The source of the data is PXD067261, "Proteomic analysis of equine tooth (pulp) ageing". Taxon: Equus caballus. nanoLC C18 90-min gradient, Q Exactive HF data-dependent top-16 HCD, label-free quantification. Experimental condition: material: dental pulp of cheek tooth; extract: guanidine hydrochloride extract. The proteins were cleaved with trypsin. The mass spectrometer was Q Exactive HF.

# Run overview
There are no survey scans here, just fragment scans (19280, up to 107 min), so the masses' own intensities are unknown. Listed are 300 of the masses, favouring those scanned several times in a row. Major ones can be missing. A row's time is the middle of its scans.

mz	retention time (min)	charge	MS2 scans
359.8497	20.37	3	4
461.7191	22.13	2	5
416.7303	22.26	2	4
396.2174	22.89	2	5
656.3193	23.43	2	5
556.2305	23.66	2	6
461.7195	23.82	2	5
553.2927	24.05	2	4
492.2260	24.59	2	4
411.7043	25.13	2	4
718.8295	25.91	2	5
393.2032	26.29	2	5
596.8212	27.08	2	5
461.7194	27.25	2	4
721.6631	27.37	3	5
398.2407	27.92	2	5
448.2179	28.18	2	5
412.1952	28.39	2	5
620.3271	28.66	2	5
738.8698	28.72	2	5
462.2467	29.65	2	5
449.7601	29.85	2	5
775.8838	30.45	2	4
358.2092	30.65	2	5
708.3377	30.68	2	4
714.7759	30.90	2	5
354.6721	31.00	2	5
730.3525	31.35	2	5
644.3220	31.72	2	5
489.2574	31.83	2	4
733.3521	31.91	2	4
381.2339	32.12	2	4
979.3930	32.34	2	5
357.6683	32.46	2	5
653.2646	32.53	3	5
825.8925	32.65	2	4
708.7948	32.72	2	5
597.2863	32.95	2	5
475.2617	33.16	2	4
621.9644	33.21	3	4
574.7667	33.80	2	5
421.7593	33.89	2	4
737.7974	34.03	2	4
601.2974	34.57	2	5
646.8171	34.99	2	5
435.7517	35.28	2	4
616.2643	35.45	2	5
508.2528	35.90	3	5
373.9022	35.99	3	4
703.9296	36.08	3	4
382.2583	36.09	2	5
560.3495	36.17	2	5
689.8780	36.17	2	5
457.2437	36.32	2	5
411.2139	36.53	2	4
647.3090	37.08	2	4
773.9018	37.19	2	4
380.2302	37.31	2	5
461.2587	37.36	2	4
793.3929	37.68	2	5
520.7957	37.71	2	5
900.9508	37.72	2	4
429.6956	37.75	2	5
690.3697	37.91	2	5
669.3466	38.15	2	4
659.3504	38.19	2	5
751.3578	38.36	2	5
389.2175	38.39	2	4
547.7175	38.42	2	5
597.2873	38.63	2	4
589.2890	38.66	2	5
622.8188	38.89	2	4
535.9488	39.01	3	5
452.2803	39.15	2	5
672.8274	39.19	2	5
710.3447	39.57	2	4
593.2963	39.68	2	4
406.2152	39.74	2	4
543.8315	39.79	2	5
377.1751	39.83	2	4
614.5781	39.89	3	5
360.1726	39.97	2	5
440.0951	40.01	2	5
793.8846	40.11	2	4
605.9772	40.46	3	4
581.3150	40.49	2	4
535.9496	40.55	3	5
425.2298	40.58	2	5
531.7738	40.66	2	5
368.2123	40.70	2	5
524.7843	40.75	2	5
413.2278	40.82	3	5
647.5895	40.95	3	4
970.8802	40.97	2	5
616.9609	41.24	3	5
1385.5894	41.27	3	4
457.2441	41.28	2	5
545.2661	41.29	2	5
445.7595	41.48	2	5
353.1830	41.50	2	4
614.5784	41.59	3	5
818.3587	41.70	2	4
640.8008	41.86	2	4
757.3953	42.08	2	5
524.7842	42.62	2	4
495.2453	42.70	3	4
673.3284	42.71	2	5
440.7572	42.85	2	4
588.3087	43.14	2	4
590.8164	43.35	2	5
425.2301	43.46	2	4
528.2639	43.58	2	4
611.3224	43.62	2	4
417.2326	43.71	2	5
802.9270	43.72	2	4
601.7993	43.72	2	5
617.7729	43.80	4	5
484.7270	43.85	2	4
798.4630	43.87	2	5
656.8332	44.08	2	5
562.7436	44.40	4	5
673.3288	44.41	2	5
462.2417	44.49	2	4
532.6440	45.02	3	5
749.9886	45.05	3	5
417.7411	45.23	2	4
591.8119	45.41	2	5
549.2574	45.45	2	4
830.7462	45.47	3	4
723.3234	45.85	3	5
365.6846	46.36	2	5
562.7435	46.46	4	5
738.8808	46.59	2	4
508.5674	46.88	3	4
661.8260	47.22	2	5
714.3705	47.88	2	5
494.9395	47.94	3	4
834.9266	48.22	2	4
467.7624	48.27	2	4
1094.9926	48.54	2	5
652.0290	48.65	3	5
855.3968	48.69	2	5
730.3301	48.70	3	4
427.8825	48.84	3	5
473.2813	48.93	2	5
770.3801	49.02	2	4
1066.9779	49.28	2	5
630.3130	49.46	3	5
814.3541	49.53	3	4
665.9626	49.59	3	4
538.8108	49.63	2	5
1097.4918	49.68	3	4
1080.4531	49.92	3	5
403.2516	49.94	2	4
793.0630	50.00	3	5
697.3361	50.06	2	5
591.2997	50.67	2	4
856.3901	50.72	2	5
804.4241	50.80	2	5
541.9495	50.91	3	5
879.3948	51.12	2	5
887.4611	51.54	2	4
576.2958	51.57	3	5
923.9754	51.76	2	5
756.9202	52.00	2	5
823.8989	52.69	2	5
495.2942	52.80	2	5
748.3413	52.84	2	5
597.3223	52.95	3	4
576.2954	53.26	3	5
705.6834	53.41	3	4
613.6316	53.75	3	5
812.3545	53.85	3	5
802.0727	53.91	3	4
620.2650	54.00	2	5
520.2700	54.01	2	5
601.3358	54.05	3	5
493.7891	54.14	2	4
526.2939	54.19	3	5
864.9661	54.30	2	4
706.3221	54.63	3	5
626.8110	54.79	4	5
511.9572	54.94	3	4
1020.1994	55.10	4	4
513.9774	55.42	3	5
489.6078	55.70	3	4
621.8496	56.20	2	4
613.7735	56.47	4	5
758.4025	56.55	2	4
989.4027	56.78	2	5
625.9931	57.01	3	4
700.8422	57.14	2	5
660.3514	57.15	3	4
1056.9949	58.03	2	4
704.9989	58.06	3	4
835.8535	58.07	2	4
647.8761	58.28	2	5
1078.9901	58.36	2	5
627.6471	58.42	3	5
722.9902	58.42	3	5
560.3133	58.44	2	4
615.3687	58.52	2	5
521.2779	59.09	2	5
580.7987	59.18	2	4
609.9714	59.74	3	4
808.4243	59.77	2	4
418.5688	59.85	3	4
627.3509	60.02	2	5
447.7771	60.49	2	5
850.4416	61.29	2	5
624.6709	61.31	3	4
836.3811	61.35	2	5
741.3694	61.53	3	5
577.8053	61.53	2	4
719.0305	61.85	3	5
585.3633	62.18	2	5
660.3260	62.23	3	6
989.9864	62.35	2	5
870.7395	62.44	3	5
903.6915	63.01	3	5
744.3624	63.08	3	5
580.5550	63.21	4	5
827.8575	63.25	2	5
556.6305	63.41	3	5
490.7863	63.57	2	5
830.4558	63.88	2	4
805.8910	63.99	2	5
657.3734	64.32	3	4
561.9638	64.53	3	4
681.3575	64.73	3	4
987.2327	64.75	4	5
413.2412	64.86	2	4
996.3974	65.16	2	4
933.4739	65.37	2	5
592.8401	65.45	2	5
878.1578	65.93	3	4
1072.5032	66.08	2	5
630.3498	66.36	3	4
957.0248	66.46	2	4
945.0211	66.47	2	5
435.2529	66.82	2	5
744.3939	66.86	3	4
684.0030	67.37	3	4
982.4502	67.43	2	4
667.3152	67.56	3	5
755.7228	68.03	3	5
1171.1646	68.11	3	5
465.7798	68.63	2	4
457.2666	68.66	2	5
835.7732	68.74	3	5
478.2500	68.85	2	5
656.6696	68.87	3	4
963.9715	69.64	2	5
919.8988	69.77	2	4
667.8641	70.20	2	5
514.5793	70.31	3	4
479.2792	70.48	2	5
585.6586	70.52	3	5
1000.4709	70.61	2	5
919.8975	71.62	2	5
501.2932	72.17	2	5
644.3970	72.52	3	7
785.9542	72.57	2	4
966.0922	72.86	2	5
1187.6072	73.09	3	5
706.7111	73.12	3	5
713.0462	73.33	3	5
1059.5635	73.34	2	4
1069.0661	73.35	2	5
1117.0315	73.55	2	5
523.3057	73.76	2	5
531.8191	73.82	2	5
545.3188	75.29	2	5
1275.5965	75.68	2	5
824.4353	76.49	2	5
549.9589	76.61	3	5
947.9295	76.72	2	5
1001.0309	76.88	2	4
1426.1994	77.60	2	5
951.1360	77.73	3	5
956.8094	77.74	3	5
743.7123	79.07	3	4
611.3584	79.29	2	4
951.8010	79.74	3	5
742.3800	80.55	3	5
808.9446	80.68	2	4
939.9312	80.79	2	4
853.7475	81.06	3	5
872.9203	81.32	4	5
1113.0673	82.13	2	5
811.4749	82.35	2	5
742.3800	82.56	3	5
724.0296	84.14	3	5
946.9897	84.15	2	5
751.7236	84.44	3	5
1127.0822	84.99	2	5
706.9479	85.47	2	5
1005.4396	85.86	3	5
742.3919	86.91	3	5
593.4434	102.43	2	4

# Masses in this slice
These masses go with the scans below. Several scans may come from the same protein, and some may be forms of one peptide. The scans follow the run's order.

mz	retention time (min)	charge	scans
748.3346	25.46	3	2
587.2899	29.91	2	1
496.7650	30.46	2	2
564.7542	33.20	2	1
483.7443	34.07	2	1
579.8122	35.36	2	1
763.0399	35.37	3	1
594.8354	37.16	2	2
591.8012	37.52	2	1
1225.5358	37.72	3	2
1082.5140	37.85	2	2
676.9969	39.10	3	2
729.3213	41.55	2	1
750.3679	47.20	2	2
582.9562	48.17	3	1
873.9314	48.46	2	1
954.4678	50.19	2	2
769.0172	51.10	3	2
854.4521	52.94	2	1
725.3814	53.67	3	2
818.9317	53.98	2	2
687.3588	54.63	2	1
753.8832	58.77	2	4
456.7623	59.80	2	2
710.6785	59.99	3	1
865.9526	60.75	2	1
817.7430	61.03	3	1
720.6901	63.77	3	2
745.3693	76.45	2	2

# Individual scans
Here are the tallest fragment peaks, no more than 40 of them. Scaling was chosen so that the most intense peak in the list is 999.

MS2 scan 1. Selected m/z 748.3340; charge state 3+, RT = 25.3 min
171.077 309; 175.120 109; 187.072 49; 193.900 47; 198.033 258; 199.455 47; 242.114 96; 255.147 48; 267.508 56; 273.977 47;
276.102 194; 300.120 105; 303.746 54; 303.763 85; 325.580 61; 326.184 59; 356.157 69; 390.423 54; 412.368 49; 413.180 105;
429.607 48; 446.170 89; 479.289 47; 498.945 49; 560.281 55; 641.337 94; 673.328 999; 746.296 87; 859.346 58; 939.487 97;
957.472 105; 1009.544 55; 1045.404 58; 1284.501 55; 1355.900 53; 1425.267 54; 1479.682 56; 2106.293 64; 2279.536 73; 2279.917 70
Fragment matches:
175.12: y1
187.07: b2
242.11: internal-P[Oxidation]GA
300.12: internal-P[Oxidation]GE
356.16: internal-P[Oxidation]GAN
413.18: internal-P[Oxidation]GANG
560.28: y6
673.33: y7
746.30: b8
859.35: b9
957.47: y10
1045.40: b11
1479.68: y16-H2O
Top candidate: GEDGKDGSP[Oxidation]GEP[Oxidation]GANGLP[Oxidation]GAAGER
P(correct): 40%

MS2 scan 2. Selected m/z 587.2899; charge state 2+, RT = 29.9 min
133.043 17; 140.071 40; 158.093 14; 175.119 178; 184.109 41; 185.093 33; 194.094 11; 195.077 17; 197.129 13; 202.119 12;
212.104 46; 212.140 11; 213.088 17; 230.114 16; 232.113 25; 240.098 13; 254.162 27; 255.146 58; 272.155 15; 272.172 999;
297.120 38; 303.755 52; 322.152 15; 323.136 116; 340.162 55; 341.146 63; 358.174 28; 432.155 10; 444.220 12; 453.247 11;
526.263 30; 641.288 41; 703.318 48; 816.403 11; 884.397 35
Fragment matches:
133.04: immonium C(cam)
158.09: y1-NH3
175.12: y1
202.12: a2
212.10: b2-H2O
213.09: b2-NH3
230.11: b2
254.16: y2-H2O
255.15: y2-NH3
272.17: y2
340.16: b3-H2O
341.15: b3-NH3
358.17: b3
432.16: internal-C[Carbamidomethyl]VGD
444.22: y4
453.25: b4-H2O
526.26: y5-NH3
703.32: y6
816.40: y7
884.40: b8-H2O
Top candidate: QTQIC[Carbamidomethyl]VGDPR
P(correct): 99%

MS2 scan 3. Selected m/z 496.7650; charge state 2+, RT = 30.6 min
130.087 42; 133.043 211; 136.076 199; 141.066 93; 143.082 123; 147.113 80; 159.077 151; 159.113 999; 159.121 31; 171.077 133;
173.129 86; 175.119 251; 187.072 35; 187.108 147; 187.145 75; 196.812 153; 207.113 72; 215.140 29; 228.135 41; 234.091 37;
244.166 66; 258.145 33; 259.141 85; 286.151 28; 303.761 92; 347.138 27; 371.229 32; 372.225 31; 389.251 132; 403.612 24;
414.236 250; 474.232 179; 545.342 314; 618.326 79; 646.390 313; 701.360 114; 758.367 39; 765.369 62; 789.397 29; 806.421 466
Fragment matches:
133.04: immonium C(cam)
141.07: internal-TG-H2O
159.08: internal-TG
159.11: a2
175.12: y1
187.11: b2
187.15: internal-LT-CO
215.14: internal-LT
258.15: internal-TGV
259.14: y2-NH3
347.14: b3
371.23: internal-TGVL
372.23: y3-NH3
389.25: y3
545.34: y5
646.39: y6
789.40: y7-NH3
806.42: y7
Top candidate: SVC[Carbamidomethyl]TGVLTR
P(correct): 99%

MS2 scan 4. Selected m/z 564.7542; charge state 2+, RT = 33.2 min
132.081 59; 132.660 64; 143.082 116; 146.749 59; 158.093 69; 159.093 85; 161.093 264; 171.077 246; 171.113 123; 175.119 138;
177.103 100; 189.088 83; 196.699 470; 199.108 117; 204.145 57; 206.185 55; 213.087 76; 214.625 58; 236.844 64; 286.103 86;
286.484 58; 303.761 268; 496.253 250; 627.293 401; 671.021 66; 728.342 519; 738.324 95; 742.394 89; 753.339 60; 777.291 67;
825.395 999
Fragment matches:
158.09: y1-NH3
161.09: a2
171.08: b2-H2O
171.11: internal-PT-CO
175.12: y1
189.09: b2
199.11: internal-PT
213.09: internal-DP
286.10: b3-H2O
496.25: y4
627.29: y5
728.34: y6
825.40: y7
Top candidate: TSDPTMSSFR
P(correct): 99%

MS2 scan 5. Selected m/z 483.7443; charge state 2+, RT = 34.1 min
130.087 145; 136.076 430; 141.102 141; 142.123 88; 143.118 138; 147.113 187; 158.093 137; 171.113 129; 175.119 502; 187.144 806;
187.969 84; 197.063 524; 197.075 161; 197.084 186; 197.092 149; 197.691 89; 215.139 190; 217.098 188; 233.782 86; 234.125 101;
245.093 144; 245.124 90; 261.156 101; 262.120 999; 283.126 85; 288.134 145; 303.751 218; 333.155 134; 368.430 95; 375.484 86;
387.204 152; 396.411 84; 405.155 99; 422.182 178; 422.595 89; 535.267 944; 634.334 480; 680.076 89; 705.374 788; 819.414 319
Fragment matches:
143.12: internal-AV-CO
158.09: y1-NH3
171.11: internal-AV
175.12: y1
234.13: a2
245.09: b2-NH3
245.12: y2-NH3
262.12: b2
333.16: b3
405.16: y3-NH3
422.18: y3
535.27: y4
634.33: y5
705.37: y6
819.41: y7
Top candidate: FNAVLC[Carbamidomethyl]SR
P(correct): 90%

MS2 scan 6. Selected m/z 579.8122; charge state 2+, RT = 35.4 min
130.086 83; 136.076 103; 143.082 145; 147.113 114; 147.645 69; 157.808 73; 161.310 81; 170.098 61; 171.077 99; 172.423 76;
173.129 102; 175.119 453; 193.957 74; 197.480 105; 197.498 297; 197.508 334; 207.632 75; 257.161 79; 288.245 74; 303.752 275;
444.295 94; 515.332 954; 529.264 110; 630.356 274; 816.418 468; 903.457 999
Fragment matches:
143.08: b2
175.12: y1
257.16: y2-NH3
444.30: y4
515.33: y5
529.26: b6
630.36: y6
816.42: y8
903.46: y9
Top candidate: AAISGEN[Deamidated]AGLVR
P(correct): 99%

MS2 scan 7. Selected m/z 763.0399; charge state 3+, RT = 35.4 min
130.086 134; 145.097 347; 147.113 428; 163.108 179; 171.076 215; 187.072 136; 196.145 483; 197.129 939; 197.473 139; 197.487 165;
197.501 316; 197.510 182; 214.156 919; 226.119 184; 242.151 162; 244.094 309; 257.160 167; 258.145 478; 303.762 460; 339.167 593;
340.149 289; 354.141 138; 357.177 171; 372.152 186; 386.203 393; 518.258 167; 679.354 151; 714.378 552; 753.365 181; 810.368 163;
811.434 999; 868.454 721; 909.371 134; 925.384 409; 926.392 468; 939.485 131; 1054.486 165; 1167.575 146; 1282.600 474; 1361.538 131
Fragment matches:
130.09: y1-NH3
147.11: y1
187.07: b2
226.12: internal-AGP
242.15: internal-GIA
244.09: b3
339.17: internal-AGPP[Oxidation]
354.14: b5-H2O
372.15: b5
714.38: y7
811.43: y8
868.45: y9
939.49: y10
Top candidate: GEGGAP[Oxidation]GIAGPP[Oxidation]GGSGPAGPP[Oxidation]GP[Oxidation]QGVK
P(correct): 30%

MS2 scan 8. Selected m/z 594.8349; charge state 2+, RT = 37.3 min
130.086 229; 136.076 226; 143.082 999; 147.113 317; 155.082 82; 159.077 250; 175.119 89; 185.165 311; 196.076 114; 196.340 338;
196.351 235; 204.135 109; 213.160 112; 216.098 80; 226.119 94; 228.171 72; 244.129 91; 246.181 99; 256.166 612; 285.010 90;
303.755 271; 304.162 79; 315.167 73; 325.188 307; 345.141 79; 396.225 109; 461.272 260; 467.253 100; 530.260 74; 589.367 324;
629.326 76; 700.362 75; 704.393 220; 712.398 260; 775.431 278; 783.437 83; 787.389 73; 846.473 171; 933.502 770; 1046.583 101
Fragment matches:
130.09: y1-NH3
143.08: b1
147.11: y1
159.08: internal-SA
216.10: internal-TN
228.17: a2
244.13: internal-DK
246.18: y2
256.17: b2
315.17: internal-ADK
325.19: b3-H2O
345.14: internal-SAAD
396.23: b4-H2O
461.27: y4
467.25: y9(2+)
589.37: y5
704.39: y6
775.43: y7
846.47: y8
933.50: y9
1046.58: y10
Top candidate: [Carbamyl]-VLSAADKTNVK
P(correct): 85%

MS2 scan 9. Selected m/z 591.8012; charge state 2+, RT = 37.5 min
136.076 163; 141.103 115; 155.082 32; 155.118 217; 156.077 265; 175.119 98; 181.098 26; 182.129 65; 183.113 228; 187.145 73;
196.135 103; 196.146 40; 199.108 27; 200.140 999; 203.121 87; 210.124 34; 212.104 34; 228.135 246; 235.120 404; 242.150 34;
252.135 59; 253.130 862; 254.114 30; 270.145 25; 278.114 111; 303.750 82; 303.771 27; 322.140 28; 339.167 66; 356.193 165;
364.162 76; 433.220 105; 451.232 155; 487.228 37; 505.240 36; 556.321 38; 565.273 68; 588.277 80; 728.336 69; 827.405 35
Fragment matches:
136.08: immonium Y
156.08: y1
181.10: internal-PT-H2O
199.11: internal-PT
200.14: a2
210.12: b2-H2O
212.10: internal-NP
228.14: b2
235.12: y2-H2O
242.15: internal-IQ
253.13: y2
278.11: internal-YN
339.17: b3-NH3
356.19: b3
433.22: y4-H2O
451.23: y4
505.24: internal-QVYN
565.27: y5
728.34: y6
827.41: y7
Top candidate: NIQVYNPTPH
P(correct): 99%

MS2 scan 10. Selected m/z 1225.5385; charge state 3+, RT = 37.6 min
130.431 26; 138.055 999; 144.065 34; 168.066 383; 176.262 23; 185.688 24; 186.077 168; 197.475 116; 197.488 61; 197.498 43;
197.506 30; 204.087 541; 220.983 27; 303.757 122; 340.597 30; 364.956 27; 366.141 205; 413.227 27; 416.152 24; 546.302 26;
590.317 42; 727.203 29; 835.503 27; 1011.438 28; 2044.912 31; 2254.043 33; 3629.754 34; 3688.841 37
Fragment matches: -
Top candidate: not identified

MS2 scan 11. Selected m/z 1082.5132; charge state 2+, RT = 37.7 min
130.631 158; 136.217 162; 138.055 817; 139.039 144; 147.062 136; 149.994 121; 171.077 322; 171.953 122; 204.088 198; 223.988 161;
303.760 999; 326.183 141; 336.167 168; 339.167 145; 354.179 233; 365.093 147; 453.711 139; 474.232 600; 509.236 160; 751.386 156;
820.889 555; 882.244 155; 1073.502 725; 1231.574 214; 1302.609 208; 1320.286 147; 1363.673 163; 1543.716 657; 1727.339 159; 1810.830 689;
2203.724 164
Fragment matches:
171.08: internal-P[Oxidation]G
326.18: a5
336.17: b5-H2O
339.17: internal-AP[Oxidation]GP
354.18: b5
474.23: y4
509.24: internal-P[Oxidation]GPP[Oxidation]GA
820.89: y17(2+)
1073.50: y10
1231.57: y12
1302.61: y13
1543.72: y16
1810.83: y19
Top candidate: GPAGAP[Oxidation]GPP[Oxidation]GAAGTP[Oxidation]GLQGMP[Oxidation]GER
P(correct): 35%

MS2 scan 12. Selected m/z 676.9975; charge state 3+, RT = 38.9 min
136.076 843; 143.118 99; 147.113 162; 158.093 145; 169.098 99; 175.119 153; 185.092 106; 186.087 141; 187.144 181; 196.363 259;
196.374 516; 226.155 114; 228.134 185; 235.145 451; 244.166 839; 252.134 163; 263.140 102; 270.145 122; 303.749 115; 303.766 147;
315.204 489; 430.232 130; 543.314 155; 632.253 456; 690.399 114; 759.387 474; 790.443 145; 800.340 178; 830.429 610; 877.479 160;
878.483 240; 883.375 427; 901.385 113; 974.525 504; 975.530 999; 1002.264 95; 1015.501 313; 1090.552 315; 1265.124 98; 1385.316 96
Fragment matches:
147.11: y1
226.16: y2-H2O
244.17: y2
252.13: internal-PAT-H2O
270.15: internal-PAT
315.20: y3
430.23: y4
543.31: y5
632.25: b6
759.39: y7
800.34: b8
830.43: y8
883.38: b9-H2O
901.39: b9
1015.50: y10
Top candidate: GDKESDPATINAATDLDAPK
P(correct): 99%

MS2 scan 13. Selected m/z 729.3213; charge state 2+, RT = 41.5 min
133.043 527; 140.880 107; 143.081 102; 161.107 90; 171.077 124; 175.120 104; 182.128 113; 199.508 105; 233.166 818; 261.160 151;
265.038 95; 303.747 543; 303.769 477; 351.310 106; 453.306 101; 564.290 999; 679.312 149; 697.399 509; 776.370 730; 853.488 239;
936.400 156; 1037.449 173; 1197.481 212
Fragment matches:
133.04: immonium C(cam)
175.12: y1
233.17: a2
261.16: b2
564.29: y5
679.31: y6
776.37: y7
936.40: y8
1037.45: y9
1197.48: y10
Top candidate: FIC[Carbamidomethyl]TC[Carbamidomethyl]PDGFQGR
P(correct): 99%

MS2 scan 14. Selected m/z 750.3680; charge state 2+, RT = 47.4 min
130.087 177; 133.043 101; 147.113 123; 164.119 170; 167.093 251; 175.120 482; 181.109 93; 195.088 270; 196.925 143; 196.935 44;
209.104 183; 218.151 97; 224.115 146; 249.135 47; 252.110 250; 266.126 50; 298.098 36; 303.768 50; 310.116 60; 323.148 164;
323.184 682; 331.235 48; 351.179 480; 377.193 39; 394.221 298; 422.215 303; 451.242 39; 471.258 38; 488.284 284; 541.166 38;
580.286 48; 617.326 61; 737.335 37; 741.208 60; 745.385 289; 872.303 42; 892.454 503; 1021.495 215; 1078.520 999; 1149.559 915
Fragment matches:
167.09: internal-GH-CO
175.12: y1
181.11: internal-HA-CO
195.09: internal-GH
209.10: internal-HA
252.11: internal-GGH
266.13: internal-GHA
323.15: internal-GGHA
323.18: a4
351.18: b4
394.22: a5
422.22: b5
471.26: y4-NH3
488.28: y4
617.33: y5
737.34: b8-H2O
745.39: y7
892.45: y8
1021.50: y9
1078.52: y10
1149.56: y11
Top candidate: VGGHAGEFGAEALER
P(correct): 99%

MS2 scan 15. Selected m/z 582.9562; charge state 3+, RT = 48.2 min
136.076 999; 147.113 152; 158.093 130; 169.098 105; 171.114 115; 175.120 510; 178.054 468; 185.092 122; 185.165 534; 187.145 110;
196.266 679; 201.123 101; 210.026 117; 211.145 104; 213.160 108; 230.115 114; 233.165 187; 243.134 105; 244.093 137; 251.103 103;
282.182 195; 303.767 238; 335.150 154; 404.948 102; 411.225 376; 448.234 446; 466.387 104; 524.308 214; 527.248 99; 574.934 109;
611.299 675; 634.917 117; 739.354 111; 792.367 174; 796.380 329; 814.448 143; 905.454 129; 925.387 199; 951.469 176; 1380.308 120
Fragment matches:
136.08: immonium Y
158.09: y1-NH3
169.10: internal-PA
175.12: y1
185.09: internal-PS
211.15: b2
243.13: internal-IE
244.09: internal-DQ
282.18: b3
335.15: y2
411.23: internal-PAIE
448.23: y3
524.31: b5
611.30: y4
739.35: y5
796.38: y6
Top candidate: LPAIEPSDQGQYLC[Carbamidomethyl]R
P(correct): 99%

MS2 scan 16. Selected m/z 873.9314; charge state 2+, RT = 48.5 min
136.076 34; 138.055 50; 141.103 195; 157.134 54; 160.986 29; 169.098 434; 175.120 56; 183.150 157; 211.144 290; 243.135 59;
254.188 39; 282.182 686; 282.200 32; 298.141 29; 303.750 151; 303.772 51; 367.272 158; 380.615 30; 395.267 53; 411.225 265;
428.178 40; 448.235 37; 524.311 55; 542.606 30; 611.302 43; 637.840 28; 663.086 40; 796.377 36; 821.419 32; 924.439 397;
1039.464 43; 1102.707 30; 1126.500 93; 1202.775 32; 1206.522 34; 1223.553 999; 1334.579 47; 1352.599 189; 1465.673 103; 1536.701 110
The same neutral mass as scan 15, in a different charge state and at about the same time. The peaks in common include scan 15's b2, b3, b5, y1, y3, y4 and y6.
Fragment matches:
136.08: immonium Y
141.10: internal-PA-CO
169.10: internal-PA
175.12: y1
183.15: a2
211.14: b2
243.14: internal-IE
254.19: a3
282.18: b3
367.27: a4
395.27: b4
411.23: internal-PAIE
428.18: internal-PSDQ
448.24: y3
524.31: b5
611.30: y4
796.38: y6
924.44: y7
1039.46: y8
1126.50: y9
1206.52: y10-NH3
1223.55: y10
1334.58: y11-H2O
1352.60: y11
1465.67: y12
1536.70: y13
Top candidate: LPAIEPSDQGQYLC[Carbamidomethyl]R
P(correct): 99%

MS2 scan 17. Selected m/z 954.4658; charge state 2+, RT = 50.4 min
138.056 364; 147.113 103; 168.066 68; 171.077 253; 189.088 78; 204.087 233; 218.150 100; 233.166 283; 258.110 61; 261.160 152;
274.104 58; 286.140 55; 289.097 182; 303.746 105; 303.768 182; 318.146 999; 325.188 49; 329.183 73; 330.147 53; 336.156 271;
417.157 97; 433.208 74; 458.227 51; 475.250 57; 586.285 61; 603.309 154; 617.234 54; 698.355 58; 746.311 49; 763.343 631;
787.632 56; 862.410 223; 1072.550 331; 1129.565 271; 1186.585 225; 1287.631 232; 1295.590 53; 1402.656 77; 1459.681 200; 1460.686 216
Fragment matches:
147.11: y1
171.08: b2-H2O
189.09: b2
218.15: y2
233.17: internal-FL-CO
258.11: internal-QE
261.16: internal-FL
274.10: internal-GDT
286.14: internal-LGD
289.10: internal-C[Carbamidomethyl]Q
318.15: b3-H2O
325.19: internal-GGPL
329.18: y3-H2O
336.16: b3
417.16: internal-C[Carbamidomethyl]QQ
433.21: internal-FLGD
458.23: y4-NH3
475.25: y4
586.29: y5-NH3
603.31: y5
746.31: y6-NH3
763.34: y6
862.41: y7
1072.55: y9
1129.57: y10
1186.59: y11
1287.63: y12
1402.66: y13
1459.68: y14
1460.69: y14+i
Top candidate: STFLGDTGGPLVC[Carbamidomethyl]QQEAK
P(correct): 99%

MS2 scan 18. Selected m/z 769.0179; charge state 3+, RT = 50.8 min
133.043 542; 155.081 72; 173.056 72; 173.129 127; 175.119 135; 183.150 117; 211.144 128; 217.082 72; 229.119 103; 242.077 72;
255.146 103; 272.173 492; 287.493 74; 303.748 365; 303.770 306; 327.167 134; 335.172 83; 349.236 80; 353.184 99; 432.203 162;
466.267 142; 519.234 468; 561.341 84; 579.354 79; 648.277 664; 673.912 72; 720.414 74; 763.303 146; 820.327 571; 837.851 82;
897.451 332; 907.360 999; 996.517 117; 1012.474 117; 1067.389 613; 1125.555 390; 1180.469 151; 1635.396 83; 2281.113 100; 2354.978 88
Fragment matches:
133.04: immonium C(cam)
155.08: internal-PG
173.06: internal-GD
175.12: y1
183.15: a2
211.14: b2
217.08: internal-ES
229.12: internal-VE
255.15: y2-NH3
272.17: y2
353.18: internal-PPGT
432.20: y3
466.27: b5
519.23: y4
561.34: b6-H2O
579.35: b6
648.28: y5
763.30: y6
820.33: y7
897.45: b9
907.36: y8
996.52: b10
1067.39: y9
1125.56: b11
1180.47: y10
Top candidate: LPPGTIGTC[Carbamidomethyl]VELC[Carbamidomethyl]SGDESC[Carbamidomethyl]PR
P(correct): 99%

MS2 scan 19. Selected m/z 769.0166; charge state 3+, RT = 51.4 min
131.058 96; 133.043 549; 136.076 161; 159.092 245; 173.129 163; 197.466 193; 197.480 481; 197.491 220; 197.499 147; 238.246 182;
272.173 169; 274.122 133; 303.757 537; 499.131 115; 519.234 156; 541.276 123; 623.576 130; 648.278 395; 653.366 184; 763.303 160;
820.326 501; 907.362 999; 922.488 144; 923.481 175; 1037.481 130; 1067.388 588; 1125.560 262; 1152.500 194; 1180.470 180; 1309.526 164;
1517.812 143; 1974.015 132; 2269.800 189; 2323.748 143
Same precursor as scan 18. Recurring here: that scan's y2, y4, y5, y6, y7, y8, y9 and y10.
Fragment matches:
133.04: immonium C(cam)
272.17: y2
274.12: internal-LC[Carbamidomethyl]
519.23: y4
648.28: y5
763.30: y6
820.33: y7
907.36: y8
1067.39: y9
1125.56: b11
1180.47: y10
1309.53: y11
Top candidate: LPPGTIGTC[Carbamidomethyl]VELC[Carbamidomethyl]SGDESC[Carbamidomethyl]PR
P(correct): 90%

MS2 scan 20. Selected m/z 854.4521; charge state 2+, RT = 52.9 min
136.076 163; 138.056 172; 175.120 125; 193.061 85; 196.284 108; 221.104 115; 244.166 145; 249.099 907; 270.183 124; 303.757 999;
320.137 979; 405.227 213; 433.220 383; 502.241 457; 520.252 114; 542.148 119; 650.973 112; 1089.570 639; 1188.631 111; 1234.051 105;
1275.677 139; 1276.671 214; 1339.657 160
Fragment matches:
175.12: y1
221.10: a2
249.10: b2
320.14: b3
405.23: a4
433.22: b4
502.24: b5-H2O
520.25: b5
1089.57: y10
1275.68: y12
1276.67: y12+i
Top candidate: [Gln->pyro-Glu]-QHALSVGPQTTMLSVR
P(correct): 90%

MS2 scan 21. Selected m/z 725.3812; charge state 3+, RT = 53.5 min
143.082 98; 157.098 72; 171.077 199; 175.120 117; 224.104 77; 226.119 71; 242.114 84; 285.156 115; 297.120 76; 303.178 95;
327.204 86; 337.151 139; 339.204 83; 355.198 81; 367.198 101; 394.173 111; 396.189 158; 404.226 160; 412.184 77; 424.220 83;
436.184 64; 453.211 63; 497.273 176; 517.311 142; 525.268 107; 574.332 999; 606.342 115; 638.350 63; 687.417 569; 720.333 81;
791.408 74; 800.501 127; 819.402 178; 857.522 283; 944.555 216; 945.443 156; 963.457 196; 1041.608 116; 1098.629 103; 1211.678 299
Fragment matches:
143.08: internal-P[Oxidation]G-CO
157.10: internal-GV
171.08: internal-P[Oxidation]G
175.12: y1
224.10: internal-GPS-H2O
226.12: internal-PQ
242.11: internal-GPS
297.12: b4-H2O
303.18: y3
355.20: internal-PSGL
367.20: internal-PP[Oxidation]GV
394.17: b5-H2O
396.19: internal-P[Oxidation]GPQ
404.23: y4
412.18: b5
453.21: internal-P[Oxidation]GPQG
517.31: y5
525.27: internal-P[Oxidation]GPSGL
574.33: y6
606.34: y13(2+)
687.42: y7
800.50: y8
857.52: y9
944.56: y10
945.44: b11-H2O
963.46: b11
1041.61: y11
1098.63: y12
1211.68: y13
Top candidate: GSP[Oxidation]GPQGPP[Oxidation]GVP[Oxidation]GPSGLIGITGAR
P(correct): 60%
Close rivals: GSPGP[Oxidation]QGPP[Oxidation]GVP[Oxidation]GPSGLIGITGAR, probability 5%

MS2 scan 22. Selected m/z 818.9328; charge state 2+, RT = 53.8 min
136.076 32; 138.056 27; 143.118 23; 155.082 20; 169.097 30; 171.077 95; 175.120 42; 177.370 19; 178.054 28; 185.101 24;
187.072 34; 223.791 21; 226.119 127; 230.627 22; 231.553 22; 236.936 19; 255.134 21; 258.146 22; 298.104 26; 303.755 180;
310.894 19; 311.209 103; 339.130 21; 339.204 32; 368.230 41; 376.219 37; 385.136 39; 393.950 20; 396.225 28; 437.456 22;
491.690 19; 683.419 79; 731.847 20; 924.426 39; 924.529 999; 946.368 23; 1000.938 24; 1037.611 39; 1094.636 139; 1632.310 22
Fragment matches:
155.08: internal-GP
169.10: internal-PA
171.08: internal-P[Oxidation]G
175.12: y1
187.07: b2
226.12: internal-GPA
339.20: internal-PAGI
683.42: y7
924.53: y10
1037.61: y11
1094.64: y12
Top candidate: GEMGPAGIP[Oxidation]GAPGLIGAR
P(correct): 40%

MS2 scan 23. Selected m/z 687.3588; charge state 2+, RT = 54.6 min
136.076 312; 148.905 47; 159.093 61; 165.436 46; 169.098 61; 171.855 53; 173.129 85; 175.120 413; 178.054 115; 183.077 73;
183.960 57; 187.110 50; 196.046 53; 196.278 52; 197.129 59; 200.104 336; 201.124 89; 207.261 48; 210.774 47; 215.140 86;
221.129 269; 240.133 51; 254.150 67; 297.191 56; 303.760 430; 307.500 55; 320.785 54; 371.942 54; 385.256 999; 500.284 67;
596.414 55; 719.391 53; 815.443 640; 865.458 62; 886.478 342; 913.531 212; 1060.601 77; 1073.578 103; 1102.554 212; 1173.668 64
Fragment matches:
169.10: internal-AP
175.12: y1
197.13: internal-TI-H2O
215.14: internal-TI
240.13: internal-APA
254.15: b3-H2O
385.26: y3
500.28: y4
815.44: y7
886.48: y8
1102.55: y10
Top candidate: GTITDAPAFDPLR
P(correct): 99%

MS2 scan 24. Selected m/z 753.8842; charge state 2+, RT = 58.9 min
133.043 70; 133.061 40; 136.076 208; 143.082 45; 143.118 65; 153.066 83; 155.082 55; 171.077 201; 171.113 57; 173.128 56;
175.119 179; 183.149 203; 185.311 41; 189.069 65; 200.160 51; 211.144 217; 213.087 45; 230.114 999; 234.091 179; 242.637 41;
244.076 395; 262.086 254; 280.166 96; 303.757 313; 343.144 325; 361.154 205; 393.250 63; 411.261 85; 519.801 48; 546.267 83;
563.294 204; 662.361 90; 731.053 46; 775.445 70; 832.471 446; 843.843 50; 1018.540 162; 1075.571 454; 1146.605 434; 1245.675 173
Fragment matches:
133.04: a1
136.08: immonium Y
143.12: internal-VA-CO
155.08: internal-GP
171.11: internal-VA
175.12: y1
234.09: a2
244.08: b2-H2O
262.09: b2
343.14: b3-H2O
361.15: b3
546.27: y5-NH3
563.29: y5
662.36: y6
775.45: y7
832.47: y8
1018.54: y9
1075.57: y10
1146.61: y11
1245.68: y12
Top candidate: C[Carbamidomethyl]TVAGWGLVGPYAR
P(correct): 99%

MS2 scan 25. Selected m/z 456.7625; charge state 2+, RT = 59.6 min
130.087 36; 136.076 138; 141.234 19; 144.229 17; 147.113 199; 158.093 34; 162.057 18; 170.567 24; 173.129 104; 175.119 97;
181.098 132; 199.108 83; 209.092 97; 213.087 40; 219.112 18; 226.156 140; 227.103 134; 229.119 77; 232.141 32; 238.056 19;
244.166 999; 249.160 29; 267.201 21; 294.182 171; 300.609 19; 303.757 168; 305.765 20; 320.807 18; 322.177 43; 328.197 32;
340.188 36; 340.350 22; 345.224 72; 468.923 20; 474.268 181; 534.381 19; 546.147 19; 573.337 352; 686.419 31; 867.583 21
Fragment matches:
158.09: y1-NH3
175.12: y1
199.11: a2
209.09: b2-H2O
227.10: b2
232.14: y2
322.18: b3-H2O
328.20: y3-NH3
340.19: b3
345.22: y3
474.27: y4
573.34: y5
686.42: y6
Top candidate: EPIVELGR
P(correct): 99%

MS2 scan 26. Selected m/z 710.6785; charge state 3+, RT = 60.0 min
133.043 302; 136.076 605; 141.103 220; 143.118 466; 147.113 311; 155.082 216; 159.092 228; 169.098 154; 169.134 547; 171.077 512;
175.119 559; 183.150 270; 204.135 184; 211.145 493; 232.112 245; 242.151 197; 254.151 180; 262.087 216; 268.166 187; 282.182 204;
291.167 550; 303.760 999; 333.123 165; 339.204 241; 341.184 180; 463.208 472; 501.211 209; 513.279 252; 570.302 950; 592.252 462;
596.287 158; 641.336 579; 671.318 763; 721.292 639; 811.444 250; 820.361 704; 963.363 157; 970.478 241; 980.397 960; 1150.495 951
Fragment matches:
133.04: immonium C(cam)
141.10: internal-AP-CO
155.08: internal-GP
169.10: internal-AP
175.12: y1
232.11: y3(2+)
242.15: internal-ALG
254.15: internal-GPV
262.09: b2
268.17: internal-LGP
282.18: internal-PAL
333.12: b3
339.20: internal-PALG
463.21: y3
501.21: b5
592.25: y4
596.29: b6-H2O
671.32: b7
721.29: y5
820.36: y6
963.36: y7-NH3
980.40: y7
1150.50: y9
Top candidate: TC[Carbamidomethyl]APALGPVIGIC[Carbamidomethyl]VEEC[Carbamidomethyl]QR
P(correct): 99%

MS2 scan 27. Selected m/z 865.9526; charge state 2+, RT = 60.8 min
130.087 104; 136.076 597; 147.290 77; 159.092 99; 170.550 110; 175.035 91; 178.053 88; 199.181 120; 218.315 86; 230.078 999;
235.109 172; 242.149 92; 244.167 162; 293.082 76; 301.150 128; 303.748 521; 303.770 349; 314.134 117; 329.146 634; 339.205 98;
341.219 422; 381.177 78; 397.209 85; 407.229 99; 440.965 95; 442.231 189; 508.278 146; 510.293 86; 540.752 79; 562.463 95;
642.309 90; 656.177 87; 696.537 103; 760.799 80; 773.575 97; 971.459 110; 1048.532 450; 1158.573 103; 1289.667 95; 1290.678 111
Fragment matches:
130.09: y1-NH3
136.08: immonium Y
230.08: b2
242.15: internal-LQ
301.15: a3
314.13: internal-DTP
329.15: b3
339.21: internal-LQP
407.23: y3
442.23: b4
508.28: y4
642.31: internal-PLQSDT
1048.53: y9
1158.57: y10-H2O
1289.67: y11
1290.68: y11+i
Top candidate: N[Deamidated]NVILQPLQSDTPYK
P(correct): 50%
Close rivals: NN[Deamidated]VILQPLQSDTPYK, probability 35%

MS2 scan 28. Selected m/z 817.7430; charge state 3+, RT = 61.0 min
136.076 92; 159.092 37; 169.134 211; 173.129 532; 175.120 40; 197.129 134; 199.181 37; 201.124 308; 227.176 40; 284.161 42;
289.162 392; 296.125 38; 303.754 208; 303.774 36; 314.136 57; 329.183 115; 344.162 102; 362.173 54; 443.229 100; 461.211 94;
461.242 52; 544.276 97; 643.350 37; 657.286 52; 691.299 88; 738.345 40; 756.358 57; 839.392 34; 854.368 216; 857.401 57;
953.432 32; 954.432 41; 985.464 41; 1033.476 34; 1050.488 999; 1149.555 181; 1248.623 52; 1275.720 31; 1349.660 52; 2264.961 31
Fragment matches:
136.08: immonium Y
169.13: internal-VP-CO
173.13: a2
175.12: y1
197.13: internal-VP
201.12: b2
289.16: y3
296.13: internal-PDT-H2O
314.14: internal-PDT
329.18: b3
344.16: internal-TPY-H2O
362.17: internal-TPY
461.21: y5
461.24: internal-PYTV
691.30: y7
854.37: y8
953.43: y9
985.46: b9-H2O
1050.49: y10
1149.56: y11
1248.62: y12
1349.66: y13
Top candidate: SLQPDTPYTVTVVPVYTEGDGGR
P(correct): 99%

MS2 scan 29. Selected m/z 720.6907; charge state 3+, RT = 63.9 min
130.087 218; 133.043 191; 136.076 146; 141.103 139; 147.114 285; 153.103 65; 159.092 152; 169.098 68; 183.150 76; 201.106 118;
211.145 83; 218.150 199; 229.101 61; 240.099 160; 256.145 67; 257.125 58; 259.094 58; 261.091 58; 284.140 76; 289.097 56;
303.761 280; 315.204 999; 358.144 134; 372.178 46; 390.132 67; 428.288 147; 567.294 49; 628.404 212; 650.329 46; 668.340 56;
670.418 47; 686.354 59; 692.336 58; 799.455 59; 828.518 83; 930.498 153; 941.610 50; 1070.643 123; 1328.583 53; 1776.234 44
Fragment matches:
130.09: y1-NH3
133.04: immonium C(cam)
141.10: internal-PA-CO
147.11: y1
159.09: immonium W
169.10: internal-PA
183.15: a2
211.15: b2
218.15: y2
256.15: internal-PW-CO
257.13: internal-QQ
259.09: internal-EE
261.09: internal-ME
284.14: internal-PW
289.10: internal-C[Carbamidomethyl]Q
315.20: y3
372.18: internal-EEL
390.13: internal-MEE
428.29: y4
567.29: b5-H2O
668.34: b6-H2O
670.42: y6
686.35: b6
799.46: y7
930.50: y8
Top candidate: LPWSTTC[Carbamidomethyl]QQQMEELLPAK
P(correct): 99%

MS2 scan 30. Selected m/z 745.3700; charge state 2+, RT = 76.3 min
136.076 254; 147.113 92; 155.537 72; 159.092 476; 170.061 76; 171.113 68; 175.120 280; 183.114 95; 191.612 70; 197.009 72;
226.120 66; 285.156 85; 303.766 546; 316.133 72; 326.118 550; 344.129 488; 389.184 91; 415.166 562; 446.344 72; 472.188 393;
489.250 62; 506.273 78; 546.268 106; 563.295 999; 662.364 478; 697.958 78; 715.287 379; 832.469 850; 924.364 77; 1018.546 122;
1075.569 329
Relative to scan 24, this peptide measures about 17.03 Da lighter. The peaks in common include scan 24's y1, y5, y6, y8, y9 and y10. Moved by the same mass: that scan's b3 to 344.13.
Fragment matches:
136.08: immonium Y
159.09: immonium W
171.11: internal-VA
175.12: y1
316.13: a3
326.12: b3-H2O
344.13: b3
389.18: internal-GPYA
415.17: b4
472.19: b5
489.25: y4-NH3
506.27: y4
546.27: y5-NH3
563.30: y5
662.36: y6
715.29: b7
832.47: y8
1018.55: y9
1075.57: y10
Top candidate: C[Pyro-carbamidomethyl]TVAGWGLVGPYAR
P(correct): 70%

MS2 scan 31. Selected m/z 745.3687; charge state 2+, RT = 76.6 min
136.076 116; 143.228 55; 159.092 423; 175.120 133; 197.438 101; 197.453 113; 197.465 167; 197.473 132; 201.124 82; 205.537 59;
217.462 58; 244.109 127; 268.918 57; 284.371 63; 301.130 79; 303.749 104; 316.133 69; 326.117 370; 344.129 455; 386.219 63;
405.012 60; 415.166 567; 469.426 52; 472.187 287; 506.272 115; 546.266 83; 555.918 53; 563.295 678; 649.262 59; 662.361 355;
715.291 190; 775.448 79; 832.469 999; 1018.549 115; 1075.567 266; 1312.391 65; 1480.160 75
Against scan 24, the neutral mass is about 17.03 Da lighter. Shared peaks include scan 24's y1, y5, y6, y7, y8, y9 and y10. Shifted by that mass: scan 24's b3 to 344.13.
Fragment matches:
136.08: immonium Y
159.09: immonium W
175.12: y1
201.12: internal-TV
244.11: internal-GW
301.13: internal-GWG
316.13: a3
326.12: b3-H2O
344.13: b3
415.17: b4
472.19: b5
506.27: y4
546.27: y5-NH3
563.30: y5
662.36: y6
715.29: b7
775.45: y7
832.47: y8
1018.55: y9
1075.57: y10
Top candidate: C[Pyro-carbamidomethyl]TVAGWGLVGPYAR
P(correct): 70%

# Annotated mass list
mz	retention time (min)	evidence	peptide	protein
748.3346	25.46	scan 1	GEDGKDGSP[Oxidation]GEP[Oxidation]GANGLP[Oxidation]GAAGER (only a guess)	COL3A1, if the peptide is right
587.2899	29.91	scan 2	QTQIC[Carbamidomethyl]VGDPR	CTSG
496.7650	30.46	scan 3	SVC[Carbamidomethyl]TGVLTR	AZU1
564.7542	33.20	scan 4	TSDPTMSSFR	COL12A1
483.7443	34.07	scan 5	FNAVLC[Carbamidomethyl]SR	ANXA11
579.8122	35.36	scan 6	AAISGEN[Deamidated]AGLVR	ITIH1
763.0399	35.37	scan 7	GEGGAP[Oxidation]GIAGPP[Oxidation]GGSGPAGPP[Oxidation]GP[Oxidation]QGVK (only a guess)	COL3A1, if the peptide is right
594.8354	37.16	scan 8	[Carbamyl]-VLSAADKTNVK	HBA (or a close relative)
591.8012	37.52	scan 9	NIQVYNPTPH	COL12A1
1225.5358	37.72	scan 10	unknown	-
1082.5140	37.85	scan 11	GPAGAP[Oxidation]GPP[Oxidation]GAAGTP[Oxidation]GLQGMP[Oxidation]GER (only a guess)	COL3A1, if the peptide is right
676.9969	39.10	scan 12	GDKESDPATINAATDLDAPK	TNC
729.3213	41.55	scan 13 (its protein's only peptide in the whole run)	FIC[Carbamidomethyl]TC[Carbamidomethyl]PDGFQGR	HABP2 (rests on one peptide)
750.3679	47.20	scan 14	VGGHAGEFGAEALER	a variant or close relative of HBA
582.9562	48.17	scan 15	LPAIEPSDQGQYLC[Carbamidomethyl]R	HSPG2
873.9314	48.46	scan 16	LPAIEPSDQGQYLC[Carbamidomethyl]R	HSPG2
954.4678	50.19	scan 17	STFLGDTGGPLVC[Carbamidomethyl]QQEAK	CTSG
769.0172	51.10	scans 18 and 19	LPPGTIGTC[Carbamidomethyl]VELC[Carbamidomethyl]SGDESC[Carbamidomethyl]PR	WAP domain-containing protein (A0A3Q2KWM2)
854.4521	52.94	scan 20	[Gln->pyro-Glu]-QHALSVGPQTTMLSVR	COL12A1
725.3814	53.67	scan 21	GSP[Oxidation]GPQGPP[Oxidation]GVP[Oxidation]GPSGLIGITGAR (uncertain)	COL3A1, if the peptide is right
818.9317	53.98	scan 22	GEMGPAGIP[Oxidation]GAPGLIGAR (only a guess)	COL3A1, if the peptide is right
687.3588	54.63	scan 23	GTITDAPAFDPLR	ANXA11
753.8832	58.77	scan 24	C[Carbamidomethyl]TVAGWGLVGPYAR	CTSG
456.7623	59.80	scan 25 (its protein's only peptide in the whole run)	EPIVELGR	MAP2K6 (rests on one peptide)
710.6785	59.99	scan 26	TC[Carbamidomethyl]APALGPVIGIC[Carbamidomethyl]VEEC[Carbamidomethyl]QR	WAP domain-containing protein (A0A3Q2KWM2)
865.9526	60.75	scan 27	N[Deamidated]NVILQPLQSDTPYK (site uncertain)	COL12A1
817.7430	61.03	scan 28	SLQPDTPYTVTVVPVYTEGDGGR	COL12A1
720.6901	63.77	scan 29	LPWSTTC[Carbamidomethyl]QQQMEELLPAK	CFB
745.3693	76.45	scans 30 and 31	C[Pyro-carbamidomethyl]TVAGWGLVGPYAR (uncertain)	CTSG, if the peptide is right

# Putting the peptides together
- Scans 2, 17 and 24: 3 peptides of Cathepsin G (CTSG, A0A5F5PKL6). These scans cover residues 142-155, 182-191 and 195-212 of its 256 residues. Scans 30 and 31 may belong here too.
- Scans 4, 9, 20, 27 and 28: 5 peptides of Collagen alpha-1(XII) chain (COL12A1, A0A3Q2HPX3). These scans cover residues 377-392, 1095-1104, 1904-1926, 1941-1950 and 2080-2094 of its 3120 residues.
- Scans 5 and 23: 2 peptides of Annexin (ANXA11, A0A9L0SHJ3). These scans cover residues 218-230 and 405-412 of its 531 residues.
- Scans 8 and 14: 2 peptides of Hemoglobin subunit alpha (HBA, P01958) or of its close relatives.
- Scans 18, 19 and 26: 2 peptides of WAP domain-containing protein (LOC102148710, A0A3Q2KWM2). These scans cover residues 59-77 and 113-133 of its 162 residues.